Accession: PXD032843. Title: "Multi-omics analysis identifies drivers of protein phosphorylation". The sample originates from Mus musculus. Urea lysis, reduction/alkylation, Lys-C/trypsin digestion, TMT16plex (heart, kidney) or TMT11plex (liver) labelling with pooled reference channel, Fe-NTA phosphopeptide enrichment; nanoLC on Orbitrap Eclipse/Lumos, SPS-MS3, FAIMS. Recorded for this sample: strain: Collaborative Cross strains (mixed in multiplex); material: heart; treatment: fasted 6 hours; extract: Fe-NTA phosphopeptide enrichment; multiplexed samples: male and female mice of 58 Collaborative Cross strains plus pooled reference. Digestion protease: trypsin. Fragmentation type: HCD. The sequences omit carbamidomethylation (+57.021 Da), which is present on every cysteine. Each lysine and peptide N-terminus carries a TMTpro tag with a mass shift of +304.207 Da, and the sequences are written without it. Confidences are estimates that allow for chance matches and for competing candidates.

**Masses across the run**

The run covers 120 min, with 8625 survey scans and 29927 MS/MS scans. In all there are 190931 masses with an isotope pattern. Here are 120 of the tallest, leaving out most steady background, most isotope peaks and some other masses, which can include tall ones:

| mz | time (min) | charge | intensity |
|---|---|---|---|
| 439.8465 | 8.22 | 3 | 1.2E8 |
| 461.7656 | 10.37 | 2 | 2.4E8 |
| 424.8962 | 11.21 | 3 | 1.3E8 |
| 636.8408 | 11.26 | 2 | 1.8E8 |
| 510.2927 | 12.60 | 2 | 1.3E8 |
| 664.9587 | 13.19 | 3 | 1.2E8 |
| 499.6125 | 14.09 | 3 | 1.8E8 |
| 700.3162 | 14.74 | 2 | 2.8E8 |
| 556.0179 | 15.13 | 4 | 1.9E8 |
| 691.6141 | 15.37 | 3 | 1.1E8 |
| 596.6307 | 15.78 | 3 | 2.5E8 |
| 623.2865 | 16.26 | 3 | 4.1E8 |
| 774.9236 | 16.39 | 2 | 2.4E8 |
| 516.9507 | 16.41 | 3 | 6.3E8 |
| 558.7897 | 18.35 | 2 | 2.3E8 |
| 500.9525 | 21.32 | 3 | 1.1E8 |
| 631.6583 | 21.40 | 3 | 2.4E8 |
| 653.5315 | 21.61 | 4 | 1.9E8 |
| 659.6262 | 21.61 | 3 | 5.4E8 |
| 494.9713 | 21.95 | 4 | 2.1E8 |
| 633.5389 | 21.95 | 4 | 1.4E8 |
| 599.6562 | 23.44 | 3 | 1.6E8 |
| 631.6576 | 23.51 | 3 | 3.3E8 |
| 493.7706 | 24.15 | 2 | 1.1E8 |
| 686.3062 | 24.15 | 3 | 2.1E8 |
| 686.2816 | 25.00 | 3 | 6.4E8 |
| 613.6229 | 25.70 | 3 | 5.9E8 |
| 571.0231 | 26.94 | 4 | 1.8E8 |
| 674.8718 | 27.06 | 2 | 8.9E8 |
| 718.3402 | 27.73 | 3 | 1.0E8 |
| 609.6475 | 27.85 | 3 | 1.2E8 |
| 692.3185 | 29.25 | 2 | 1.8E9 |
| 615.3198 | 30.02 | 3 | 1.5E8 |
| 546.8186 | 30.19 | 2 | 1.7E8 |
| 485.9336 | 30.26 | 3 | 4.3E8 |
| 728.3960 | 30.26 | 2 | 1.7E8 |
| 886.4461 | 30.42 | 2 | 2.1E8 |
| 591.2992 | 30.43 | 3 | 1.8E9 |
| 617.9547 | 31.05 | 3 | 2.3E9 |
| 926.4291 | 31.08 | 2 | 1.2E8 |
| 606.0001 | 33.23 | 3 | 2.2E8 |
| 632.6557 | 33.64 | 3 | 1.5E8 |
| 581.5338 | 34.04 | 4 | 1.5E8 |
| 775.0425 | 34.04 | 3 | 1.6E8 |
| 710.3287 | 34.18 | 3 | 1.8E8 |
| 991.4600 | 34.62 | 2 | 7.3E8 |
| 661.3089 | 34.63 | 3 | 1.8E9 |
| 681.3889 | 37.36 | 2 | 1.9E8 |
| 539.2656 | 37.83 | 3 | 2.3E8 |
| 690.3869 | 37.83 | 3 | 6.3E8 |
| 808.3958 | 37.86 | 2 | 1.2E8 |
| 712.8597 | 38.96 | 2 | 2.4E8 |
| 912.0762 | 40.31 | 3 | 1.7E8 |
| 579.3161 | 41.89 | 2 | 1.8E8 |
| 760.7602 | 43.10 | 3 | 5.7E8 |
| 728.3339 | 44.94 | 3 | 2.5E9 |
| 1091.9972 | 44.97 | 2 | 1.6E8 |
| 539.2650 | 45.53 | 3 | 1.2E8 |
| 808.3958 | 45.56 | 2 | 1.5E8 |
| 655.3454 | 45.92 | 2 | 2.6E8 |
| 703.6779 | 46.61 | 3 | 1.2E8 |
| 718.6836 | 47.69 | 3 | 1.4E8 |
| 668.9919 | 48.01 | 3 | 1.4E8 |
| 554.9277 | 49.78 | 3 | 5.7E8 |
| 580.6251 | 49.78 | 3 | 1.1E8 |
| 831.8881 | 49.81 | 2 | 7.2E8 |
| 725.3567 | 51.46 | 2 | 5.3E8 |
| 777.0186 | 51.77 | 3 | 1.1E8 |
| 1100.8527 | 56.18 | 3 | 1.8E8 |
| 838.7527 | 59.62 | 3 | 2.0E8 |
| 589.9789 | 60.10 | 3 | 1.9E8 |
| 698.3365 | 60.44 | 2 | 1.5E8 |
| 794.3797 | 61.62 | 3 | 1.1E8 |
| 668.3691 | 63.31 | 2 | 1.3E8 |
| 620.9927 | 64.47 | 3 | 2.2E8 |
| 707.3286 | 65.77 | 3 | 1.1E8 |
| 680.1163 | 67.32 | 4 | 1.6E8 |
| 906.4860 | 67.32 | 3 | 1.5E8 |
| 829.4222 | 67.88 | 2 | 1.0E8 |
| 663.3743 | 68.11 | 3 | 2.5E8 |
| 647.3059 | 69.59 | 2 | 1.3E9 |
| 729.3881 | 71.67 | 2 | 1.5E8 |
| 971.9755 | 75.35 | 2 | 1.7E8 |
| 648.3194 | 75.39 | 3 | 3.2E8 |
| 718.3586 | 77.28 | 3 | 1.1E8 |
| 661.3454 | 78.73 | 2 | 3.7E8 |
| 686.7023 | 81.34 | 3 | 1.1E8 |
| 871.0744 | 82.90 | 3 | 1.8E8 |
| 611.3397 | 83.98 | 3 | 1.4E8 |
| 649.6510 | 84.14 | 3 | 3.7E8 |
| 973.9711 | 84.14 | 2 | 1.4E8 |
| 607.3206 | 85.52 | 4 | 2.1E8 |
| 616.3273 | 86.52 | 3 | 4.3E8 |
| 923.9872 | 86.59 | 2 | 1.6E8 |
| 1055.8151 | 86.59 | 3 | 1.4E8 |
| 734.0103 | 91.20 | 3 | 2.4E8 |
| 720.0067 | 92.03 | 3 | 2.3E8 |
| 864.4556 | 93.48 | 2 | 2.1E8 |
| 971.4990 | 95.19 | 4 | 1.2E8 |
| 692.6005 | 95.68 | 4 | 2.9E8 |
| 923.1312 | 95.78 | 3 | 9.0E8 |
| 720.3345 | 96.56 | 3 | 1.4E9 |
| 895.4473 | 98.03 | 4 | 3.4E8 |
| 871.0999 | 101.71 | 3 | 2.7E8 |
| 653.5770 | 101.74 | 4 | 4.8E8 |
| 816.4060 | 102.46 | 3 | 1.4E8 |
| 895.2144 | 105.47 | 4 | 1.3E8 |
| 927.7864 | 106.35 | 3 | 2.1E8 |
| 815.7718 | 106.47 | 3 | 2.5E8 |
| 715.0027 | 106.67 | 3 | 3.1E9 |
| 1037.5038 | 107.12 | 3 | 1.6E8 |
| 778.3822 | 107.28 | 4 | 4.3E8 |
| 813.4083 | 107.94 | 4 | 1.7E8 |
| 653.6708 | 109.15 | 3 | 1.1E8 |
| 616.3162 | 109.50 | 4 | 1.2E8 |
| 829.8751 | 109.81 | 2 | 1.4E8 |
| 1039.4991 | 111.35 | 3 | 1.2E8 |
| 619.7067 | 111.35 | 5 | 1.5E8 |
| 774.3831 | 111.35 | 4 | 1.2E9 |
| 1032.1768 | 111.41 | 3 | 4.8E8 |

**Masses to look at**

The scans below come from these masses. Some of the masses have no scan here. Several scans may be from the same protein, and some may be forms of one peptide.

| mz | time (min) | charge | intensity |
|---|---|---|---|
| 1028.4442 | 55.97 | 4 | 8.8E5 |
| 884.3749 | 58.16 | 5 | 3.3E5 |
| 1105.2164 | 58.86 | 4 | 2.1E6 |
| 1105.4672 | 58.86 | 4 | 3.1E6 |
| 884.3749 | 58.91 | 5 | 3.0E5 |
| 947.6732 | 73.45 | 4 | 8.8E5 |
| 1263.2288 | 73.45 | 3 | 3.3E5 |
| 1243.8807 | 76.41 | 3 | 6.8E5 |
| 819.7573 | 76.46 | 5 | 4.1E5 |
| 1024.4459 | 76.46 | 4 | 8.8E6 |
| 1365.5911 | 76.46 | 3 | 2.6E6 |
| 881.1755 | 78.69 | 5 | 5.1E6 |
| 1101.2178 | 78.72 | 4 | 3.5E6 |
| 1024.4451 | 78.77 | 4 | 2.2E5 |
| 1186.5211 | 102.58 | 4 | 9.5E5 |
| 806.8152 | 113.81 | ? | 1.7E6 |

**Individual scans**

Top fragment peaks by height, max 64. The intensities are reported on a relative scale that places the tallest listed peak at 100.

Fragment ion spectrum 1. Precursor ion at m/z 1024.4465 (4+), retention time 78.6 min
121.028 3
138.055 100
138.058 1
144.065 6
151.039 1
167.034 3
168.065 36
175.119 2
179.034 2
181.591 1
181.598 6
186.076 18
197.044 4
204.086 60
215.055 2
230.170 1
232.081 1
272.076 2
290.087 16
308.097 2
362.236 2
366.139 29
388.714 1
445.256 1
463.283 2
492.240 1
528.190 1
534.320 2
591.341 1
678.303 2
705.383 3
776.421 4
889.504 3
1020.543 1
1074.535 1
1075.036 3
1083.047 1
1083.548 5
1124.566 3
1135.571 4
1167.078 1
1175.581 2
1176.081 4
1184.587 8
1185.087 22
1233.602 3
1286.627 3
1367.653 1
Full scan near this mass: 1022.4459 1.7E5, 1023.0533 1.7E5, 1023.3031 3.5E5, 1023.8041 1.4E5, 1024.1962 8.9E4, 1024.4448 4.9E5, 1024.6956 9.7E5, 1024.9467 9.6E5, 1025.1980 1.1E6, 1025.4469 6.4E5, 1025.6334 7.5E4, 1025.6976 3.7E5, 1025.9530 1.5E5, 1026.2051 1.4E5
Identified fragments: 138.055 -> ox HexNAc fragment, 144.065 -> ox HexNAc fragment, 168.065 -> ox HexNAc-2H2O, 175.119 -> y1, 186.076 -> ox HexNAc-H2O, 204.086 -> ox HexNAc, 290.087 -> ox NeuGc-H2O, 308.097 -> ox NeuGc, 362.236 -> b1, 366.139 -> ox HexHexNAc, 463.283 -> b2, 528.190 -> ox Hex2HexNAc, 534.320 -> b3, 591.341 -> b4, 705.383 -> b5, 776.421 -> b6, 889.504 -> b7, 1020.543 -> b8, 1083.047 -> Y0^2, 1135.571 -> b9, 1184.587 -> Y1^2
Assignment: GTAGNALMDGASQLVGEN[Glycan:HexNAc4Hex5NeuGc1]R
Probability: 90%

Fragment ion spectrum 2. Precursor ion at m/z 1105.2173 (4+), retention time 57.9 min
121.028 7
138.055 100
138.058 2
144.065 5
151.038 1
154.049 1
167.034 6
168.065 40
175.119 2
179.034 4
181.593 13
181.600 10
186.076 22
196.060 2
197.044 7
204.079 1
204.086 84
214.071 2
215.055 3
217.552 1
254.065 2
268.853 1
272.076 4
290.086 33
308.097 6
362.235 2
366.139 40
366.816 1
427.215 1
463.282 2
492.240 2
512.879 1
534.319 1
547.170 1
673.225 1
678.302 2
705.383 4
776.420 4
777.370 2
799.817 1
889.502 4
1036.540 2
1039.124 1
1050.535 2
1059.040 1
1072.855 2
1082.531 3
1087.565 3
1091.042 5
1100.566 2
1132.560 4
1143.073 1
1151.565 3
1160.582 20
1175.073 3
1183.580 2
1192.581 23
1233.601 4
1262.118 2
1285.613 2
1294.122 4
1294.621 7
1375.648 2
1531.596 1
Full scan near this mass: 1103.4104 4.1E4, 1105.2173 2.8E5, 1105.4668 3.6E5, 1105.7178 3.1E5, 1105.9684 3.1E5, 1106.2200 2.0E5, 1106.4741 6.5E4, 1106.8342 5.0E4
Identified fragments: 138.055 -> ox HexNAc fragment, 144.065 -> ox HexNAc fragment, 168.065 -> ox HexNAc-2H2O, 175.119 -> y1, 186.076 -> ox HexNAc-H2O, 204.086 -> ox HexNAc, 290.086 -> ox NeuGc-H2O, 308.097 -> ox NeuGc, 362.235 -> b1, 366.139 -> ox HexHexNAc, 463.282 -> b2, 534.319 -> b3, 705.383 -> b5, 776.420 -> b6, 889.502 -> b7, 1036.540 -> b8, 1087.565 -> b9-64, 1091.042 -> Y0^2, 1151.565 -> b9, 1192.581 -> Y1^2, 1294.122 -> Y2^2, 1294.621 -> Y2^2 isotope
Assignment: GTAGNALM[Oxidation]DGASQLVGEN[Glycan:HexNAc4Hex5NeuGc2]R
Probability: 90%

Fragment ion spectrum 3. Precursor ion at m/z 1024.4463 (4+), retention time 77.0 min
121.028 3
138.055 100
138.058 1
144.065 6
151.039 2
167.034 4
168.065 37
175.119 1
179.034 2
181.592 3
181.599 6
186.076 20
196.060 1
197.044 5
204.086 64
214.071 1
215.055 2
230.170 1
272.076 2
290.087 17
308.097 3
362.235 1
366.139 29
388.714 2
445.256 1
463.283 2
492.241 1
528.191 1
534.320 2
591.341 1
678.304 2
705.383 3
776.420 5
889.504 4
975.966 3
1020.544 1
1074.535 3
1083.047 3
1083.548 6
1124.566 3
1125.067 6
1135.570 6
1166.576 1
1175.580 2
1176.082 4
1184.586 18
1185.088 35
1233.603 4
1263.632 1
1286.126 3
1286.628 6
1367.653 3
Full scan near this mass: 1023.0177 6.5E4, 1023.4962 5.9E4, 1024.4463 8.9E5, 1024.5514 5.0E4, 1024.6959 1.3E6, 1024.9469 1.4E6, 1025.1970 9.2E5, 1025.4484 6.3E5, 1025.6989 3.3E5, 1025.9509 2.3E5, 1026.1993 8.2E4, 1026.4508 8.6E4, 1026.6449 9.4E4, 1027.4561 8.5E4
Identified fragments: 138.055 -> ox HexNAc fragment, 144.065 -> ox HexNAc fragment, 168.065 -> ox HexNAc-2H2O, 175.119 -> y1, 186.076 -> ox HexNAc-H2O, 204.086 -> ox HexNAc, 290.087 -> ox NeuGc-H2O, 308.097 -> ox NeuGc, 362.235 -> b1, 366.139 -> ox HexHexNAc, 463.283 -> b2, 528.191 -> ox Hex2HexNAc, 534.320 -> b3, 591.341 -> b4, 705.383 -> b5, 776.420 -> b6, 889.504 -> b7, 1020.544 -> b8, 1083.047 -> Y0^2, 1083.548 -> Y0^2 isotope, 1135.570 -> b9, 1184.586 -> Y1^2, 1185.088 -> Y1^2 isotope, 1263.632 -> b11, 1286.126 -> Y2^2, 1286.628 -> Y2^2 isotope
Assignment: GTAGNALMDGASQLVGEN[Glycan:HexNAc4Hex5NeuGc1]R
Probability: 90%

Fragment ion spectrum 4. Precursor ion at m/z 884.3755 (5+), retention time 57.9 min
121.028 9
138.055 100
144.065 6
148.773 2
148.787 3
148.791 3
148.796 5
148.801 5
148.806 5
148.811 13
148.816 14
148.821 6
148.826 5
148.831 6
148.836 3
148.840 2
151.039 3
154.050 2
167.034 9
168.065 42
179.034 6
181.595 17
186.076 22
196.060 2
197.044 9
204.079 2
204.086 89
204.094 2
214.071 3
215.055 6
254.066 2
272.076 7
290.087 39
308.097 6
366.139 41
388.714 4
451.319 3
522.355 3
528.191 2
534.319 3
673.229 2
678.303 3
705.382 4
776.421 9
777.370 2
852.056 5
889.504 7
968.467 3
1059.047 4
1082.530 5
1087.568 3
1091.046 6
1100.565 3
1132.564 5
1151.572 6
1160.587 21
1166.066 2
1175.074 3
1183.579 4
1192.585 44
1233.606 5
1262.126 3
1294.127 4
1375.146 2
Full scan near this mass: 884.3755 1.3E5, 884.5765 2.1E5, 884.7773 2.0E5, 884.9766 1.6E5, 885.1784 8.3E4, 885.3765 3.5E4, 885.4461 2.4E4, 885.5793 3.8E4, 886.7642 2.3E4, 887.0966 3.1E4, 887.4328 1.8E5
Identified fragments: 138.055 -> ox HexNAc fragment, 144.065 -> ox HexNAc fragment, 168.065 -> ox HexNAc-2H2O, 186.076 -> ox HexNAc-H2O, 204.086 -> ox HexNAc, 290.087 -> ox NeuGc-H2O, 308.097 -> ox NeuGc, 366.139 -> ox HexHexNAc, 528.191 -> ox Hex2HexNAc, 534.319 -> b3, 705.382 -> b5, 776.421 -> b6, 889.504 -> b7, 1087.568 -> b9-64, 1091.046 -> Y0^2, 1151.572 -> b9, 1192.585 -> Y1^2, 1294.127 -> Y2^2, 1375.146 -> Y3^2
Assignment: GTAGNALM[Oxidation]DGASQLVGEN[Glycan:HexNAc4Hex5NeuGc2]R
Probability: 90%

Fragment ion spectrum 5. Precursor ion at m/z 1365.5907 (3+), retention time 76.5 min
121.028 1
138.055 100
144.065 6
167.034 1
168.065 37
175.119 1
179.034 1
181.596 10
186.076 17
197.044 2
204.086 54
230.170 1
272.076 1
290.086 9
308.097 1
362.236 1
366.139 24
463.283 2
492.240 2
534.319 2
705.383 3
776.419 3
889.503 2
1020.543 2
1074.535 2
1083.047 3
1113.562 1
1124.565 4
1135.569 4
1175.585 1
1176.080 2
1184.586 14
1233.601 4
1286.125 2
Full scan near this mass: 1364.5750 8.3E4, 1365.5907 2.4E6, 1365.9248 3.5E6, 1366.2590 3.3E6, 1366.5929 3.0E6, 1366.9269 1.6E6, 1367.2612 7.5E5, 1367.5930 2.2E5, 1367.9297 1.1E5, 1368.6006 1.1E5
Identified fragments: 138.055 -> ox HexNAc fragment, 144.065 -> ox HexNAc fragment, 168.065 -> ox HexNAc-2H2O, 175.119 -> y1, 186.076 -> ox HexNAc-H2O, 204.086 -> ox HexNAc, 290.086 -> ox NeuGc-H2O, 308.097 -> ox NeuGc, 362.236 -> b1, 366.139 -> ox HexHexNAc, 463.283 -> b2, 534.319 -> b3, 705.383 -> b5, 776.419 -> b6, 889.503 -> b7, 1020.543 -> b8, 1083.047 -> Y0^2, 1135.569 -> b9, 1184.586 -> Y1^2, 1286.125 -> Y2^2
Assignment: GTAGNALMDGASQLVGEN[Glycan:HexNAc4Hex5NeuGc1]R
Probability: 90%

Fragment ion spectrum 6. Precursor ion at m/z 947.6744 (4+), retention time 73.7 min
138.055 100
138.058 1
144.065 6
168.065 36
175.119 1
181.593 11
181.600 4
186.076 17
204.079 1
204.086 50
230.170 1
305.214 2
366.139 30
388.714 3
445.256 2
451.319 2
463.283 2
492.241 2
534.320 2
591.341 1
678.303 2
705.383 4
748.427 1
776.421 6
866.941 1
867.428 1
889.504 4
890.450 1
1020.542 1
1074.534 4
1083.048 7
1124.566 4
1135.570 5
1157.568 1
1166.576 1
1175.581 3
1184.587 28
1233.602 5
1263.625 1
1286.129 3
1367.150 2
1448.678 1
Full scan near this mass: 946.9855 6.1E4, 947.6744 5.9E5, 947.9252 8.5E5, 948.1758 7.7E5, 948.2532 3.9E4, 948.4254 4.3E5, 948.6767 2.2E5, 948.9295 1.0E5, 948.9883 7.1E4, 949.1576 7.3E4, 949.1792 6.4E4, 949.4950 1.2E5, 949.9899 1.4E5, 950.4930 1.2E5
Identified fragments: 138.055 -> ox HexNAc fragment, 144.065 -> ox HexNAc fragment, 168.065 -> ox HexNAc-2H2O, 175.119 -> y1, 186.076 -> ox HexNAc-H2O, 204.086 -> ox HexNAc, 305.214 -> cleaved tag, 366.139 -> ox HexHexNAc, 463.283 -> b2, 534.320 -> b3, 591.341 -> b4, 705.383 -> b5, 748.427 -> a6, 776.421 -> b6, 889.504 -> b7, 1020.542 -> b8, 1083.048 -> Y0^2, 1135.570 -> b9, 1184.587 -> Y1^2, 1263.625 -> b11, 1286.129 -> Y2^2, 1367.150 -> Y3^2
Assignment: GTAGNALMDGASQLVGEN[Glycan:HexNAc4Hex5]R
Probability: 90%

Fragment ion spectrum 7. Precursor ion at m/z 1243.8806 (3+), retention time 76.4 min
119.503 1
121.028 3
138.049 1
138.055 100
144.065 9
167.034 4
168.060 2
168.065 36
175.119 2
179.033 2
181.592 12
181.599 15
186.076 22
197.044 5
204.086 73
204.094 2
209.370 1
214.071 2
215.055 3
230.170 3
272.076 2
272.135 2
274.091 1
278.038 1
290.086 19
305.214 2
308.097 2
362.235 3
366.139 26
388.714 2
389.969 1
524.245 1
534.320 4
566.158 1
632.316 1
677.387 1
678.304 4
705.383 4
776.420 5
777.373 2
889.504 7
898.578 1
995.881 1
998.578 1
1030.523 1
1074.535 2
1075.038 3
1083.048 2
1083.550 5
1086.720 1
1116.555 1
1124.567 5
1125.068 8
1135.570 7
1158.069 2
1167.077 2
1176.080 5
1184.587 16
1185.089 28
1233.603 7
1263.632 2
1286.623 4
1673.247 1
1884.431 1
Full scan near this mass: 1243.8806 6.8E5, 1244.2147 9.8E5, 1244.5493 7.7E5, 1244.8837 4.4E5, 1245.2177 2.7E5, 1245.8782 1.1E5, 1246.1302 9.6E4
Identified fragments: 138.055 -> ox HexNAc fragment, 144.065 -> ox HexNAc fragment, 168.065 -> ox HexNAc-2H2O, 175.119 -> y1, 186.076 -> ox HexNAc-H2O, 204.086 -> ox HexNAc, 272.135 -> y2-17, 290.086 -> ox NeuGc-H2O, 305.214 -> cleaved tag, 308.097 -> ox NeuGc, 362.235 -> b1, 366.139 -> ox HexHexNAc, 534.320 -> b3, 677.387 -> a5, 705.383 -> b5, 776.420 -> b6, 889.504 -> b7, 1030.523 -> y10, 1083.048 -> Y0^2, 1083.550 -> Y0^2 isotope, 1135.570 -> b9, 1184.587 -> Y1^2, 1185.089 -> Y1^2 isotope, 1263.632 -> b11
Assignment: GTAGNALMDGASQLVGEN[Glycan:HexNAc3Hex4NeuGc1]R
Probability: 90%

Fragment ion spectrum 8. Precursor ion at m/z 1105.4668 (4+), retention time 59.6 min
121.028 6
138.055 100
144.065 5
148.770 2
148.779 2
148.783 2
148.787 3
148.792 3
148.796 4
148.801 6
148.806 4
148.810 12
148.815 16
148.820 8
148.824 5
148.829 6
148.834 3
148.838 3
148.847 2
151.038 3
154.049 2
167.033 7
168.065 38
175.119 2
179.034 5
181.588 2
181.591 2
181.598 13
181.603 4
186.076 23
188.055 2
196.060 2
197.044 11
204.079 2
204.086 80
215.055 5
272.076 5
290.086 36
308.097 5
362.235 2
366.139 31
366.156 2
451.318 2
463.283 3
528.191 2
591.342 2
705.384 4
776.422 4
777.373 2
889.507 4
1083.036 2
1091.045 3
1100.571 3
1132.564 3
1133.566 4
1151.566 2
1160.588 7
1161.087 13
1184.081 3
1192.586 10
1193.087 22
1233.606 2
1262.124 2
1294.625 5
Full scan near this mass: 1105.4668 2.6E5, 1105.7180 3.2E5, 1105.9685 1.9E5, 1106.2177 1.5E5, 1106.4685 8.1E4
Identified fragments: 138.055 -> ox HexNAc fragment, 144.065 -> ox HexNAc fragment, 168.065 -> ox HexNAc-2H2O, 175.119 -> y1, 186.076 -> ox HexNAc-H2O, 204.086 -> ox HexNAc, 290.086 -> ox NeuGc-H2O, 308.097 -> ox NeuGc, 362.235 -> b1, 366.139 -> ox HexHexNAc, 463.283 -> b2, 528.191 -> ox Hex2HexNAc, 591.342 -> b4, 705.384 -> b5, 776.422 -> b6, 889.507 -> b7, 1091.045 -> Y0^2, 1133.566 -> b9-18, 1151.566 -> b9, 1192.586 -> Y1^2, 1193.087 -> Y1^2 isotope
Assignment: GTAGNALM[Oxidation]DGASQLVGEN[Glycan:HexNAc4Hex5NeuGc2]R as its M+1 isotope
Probability: 90%

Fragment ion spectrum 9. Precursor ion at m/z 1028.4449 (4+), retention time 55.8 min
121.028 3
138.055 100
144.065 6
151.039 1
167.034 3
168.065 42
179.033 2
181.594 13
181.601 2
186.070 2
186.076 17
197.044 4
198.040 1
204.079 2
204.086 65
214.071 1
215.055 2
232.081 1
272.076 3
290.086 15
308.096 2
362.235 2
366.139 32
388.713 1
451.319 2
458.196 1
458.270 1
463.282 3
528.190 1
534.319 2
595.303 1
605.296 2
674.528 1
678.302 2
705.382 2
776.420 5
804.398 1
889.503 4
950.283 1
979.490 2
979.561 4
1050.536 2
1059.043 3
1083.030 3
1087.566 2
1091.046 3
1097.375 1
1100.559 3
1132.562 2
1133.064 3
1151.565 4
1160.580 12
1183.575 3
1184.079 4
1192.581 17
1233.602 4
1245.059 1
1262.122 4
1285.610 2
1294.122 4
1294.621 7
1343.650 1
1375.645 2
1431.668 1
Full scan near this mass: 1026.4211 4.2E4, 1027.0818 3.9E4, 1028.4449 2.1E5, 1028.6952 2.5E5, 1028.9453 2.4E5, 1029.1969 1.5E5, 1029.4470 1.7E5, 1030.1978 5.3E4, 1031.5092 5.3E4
Identified fragments: 138.055 -> ox HexNAc fragment, 144.065 -> ox HexNAc fragment, 168.065 -> ox HexNAc-2H2O, 186.076 -> ox HexNAc-H2O, 204.086 -> ox HexNAc, 290.086 -> ox NeuGc-H2O, 308.096 -> ox NeuGc, 362.235 -> b1, 366.139 -> ox HexHexNAc, 458.196 -> y4-17, 463.282 -> b2, 528.190 -> ox Hex2HexNAc, 534.319 -> b3, 705.382 -> b5, 776.420 -> b6, 889.503 -> b7, 1087.566 -> b9-64, 1091.046 -> Y0^2, 1151.565 -> b9, 1192.581 -> Y1^2, 1294.122 -> Y2^2, 1294.621 -> Y2^2 isotope
Assignment: GTAGNALM[Oxidation]DGASQLVGEN[Glycan:HexNAc4Hex5NeuGc1]R
Probability: 90%

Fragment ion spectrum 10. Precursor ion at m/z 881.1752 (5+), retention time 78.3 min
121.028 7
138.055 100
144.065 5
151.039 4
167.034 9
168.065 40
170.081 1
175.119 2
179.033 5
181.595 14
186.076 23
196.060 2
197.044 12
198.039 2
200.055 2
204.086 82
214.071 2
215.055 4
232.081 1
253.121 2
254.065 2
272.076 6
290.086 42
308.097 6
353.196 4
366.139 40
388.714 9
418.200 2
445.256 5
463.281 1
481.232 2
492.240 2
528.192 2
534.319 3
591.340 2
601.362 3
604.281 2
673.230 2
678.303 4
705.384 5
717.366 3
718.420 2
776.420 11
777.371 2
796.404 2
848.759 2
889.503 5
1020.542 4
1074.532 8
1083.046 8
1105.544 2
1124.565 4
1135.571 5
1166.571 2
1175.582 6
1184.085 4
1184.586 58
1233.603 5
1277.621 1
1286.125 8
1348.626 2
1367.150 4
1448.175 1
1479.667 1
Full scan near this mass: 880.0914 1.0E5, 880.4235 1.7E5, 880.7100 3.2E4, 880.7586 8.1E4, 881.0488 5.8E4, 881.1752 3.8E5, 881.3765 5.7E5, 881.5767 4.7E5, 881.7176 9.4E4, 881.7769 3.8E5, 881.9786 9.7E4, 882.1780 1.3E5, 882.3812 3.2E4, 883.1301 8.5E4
Identified fragments: 138.055 -> ox HexNAc fragment, 144.065 -> ox HexNAc fragment, 168.065 -> ox HexNAc-2H2O, 175.119 -> y1, 186.076 -> ox HexNAc-H2O, 204.086 -> ox HexNAc, 290.086 -> ox NeuGc-H2O, 308.097 -> ox NeuGc, 366.139 -> ox HexHexNAc, 418.200 -> y3, 463.281 -> b2, 528.192 -> ox Hex2HexNAc, 534.319 -> b3, 591.340 -> b4, 705.384 -> b5, 776.420 -> b6, 889.503 -> b7, 1020.542 -> b8, 1083.046 -> Y0^2, 1135.571 -> b9, 1184.586 -> Y1^2, 1286.125 -> Y2^2, 1367.150 -> Y3^2, 1448.175 -> Y4^2
Assignment: GTAGNALMDGASQLVGEN[Glycan:HexNAc4Hex5NeuGc2]R
Probability: 90%

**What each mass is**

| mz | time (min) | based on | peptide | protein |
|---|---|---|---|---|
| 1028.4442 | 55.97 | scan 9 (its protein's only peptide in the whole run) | GTAGNALM[Oxidation]DGASQLVGEN[Glycan:HexNAc4Hex5NeuGc1]R | Fgb (rests on one peptide) |
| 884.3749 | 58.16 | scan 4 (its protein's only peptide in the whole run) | GTAGNALM[Oxidation]DGASQLVGEN[Glycan:HexNAc4Hex5NeuGc2]R | Fgb (rests on one peptide) |
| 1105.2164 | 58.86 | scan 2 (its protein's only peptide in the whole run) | GTAGNALM[Oxidation]DGASQLVGEN[Glycan:HexNAc4Hex5NeuGc2]R | Fgb (rests on one peptide) |
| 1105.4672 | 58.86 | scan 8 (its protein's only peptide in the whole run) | GTAGNALM[Oxidation]DGASQLVGEN[Glycan:HexNAc4Hex5NeuGc2]R as its M+1 isotope | Fgb (rests on one peptide) |
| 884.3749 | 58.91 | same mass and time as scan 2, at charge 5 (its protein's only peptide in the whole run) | GTAGNALM[Oxidation]DGASQLVGEN[Glycan:HexNAc4Hex5NeuGc2]R | Fgb (rests on one peptide) |
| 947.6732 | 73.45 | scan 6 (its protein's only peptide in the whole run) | GTAGNALMDGASQLVGEN[Glycan:HexNAc4Hex5]R | Fgb (rests on one peptide) |
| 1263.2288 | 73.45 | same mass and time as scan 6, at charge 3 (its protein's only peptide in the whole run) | GTAGNALMDGASQLVGEN[Glycan:HexNAc4Hex5]R | Fgb (rests on one peptide) |
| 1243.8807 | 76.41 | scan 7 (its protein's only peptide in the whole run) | GTAGNALMDGASQLVGEN[Glycan:HexNAc3Hex4NeuGc1]R | Fgb (rests on one peptide) |
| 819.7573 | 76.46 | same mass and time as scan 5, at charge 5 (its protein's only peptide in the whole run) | GTAGNALMDGASQLVGEN[Glycan:HexNAc4Hex5NeuGc1]R | Fgb (rests on one peptide) |
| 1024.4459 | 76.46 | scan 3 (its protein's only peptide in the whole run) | GTAGNALMDGASQLVGEN[Glycan:HexNAc4Hex5NeuGc1]R | Fgb (rests on one peptide) |
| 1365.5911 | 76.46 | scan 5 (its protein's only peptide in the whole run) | GTAGNALMDGASQLVGEN[Glycan:HexNAc4Hex5NeuGc1]R | Fgb (rests on one peptide) |
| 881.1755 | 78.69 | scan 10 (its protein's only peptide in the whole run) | GTAGNALMDGASQLVGEN[Glycan:HexNAc4Hex5NeuGc2]R | Fgb (rests on one peptide) |
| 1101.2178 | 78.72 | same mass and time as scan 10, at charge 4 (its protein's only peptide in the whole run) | GTAGNALMDGASQLVGEN[Glycan:HexNAc4Hex5NeuGc2]R | Fgb (rests on one peptide) |
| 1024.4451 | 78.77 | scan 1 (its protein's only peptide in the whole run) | GTAGNALMDGASQLVGEN[Glycan:HexNAc4Hex5NeuGc1]R | Fgb (rests on one peptide) |
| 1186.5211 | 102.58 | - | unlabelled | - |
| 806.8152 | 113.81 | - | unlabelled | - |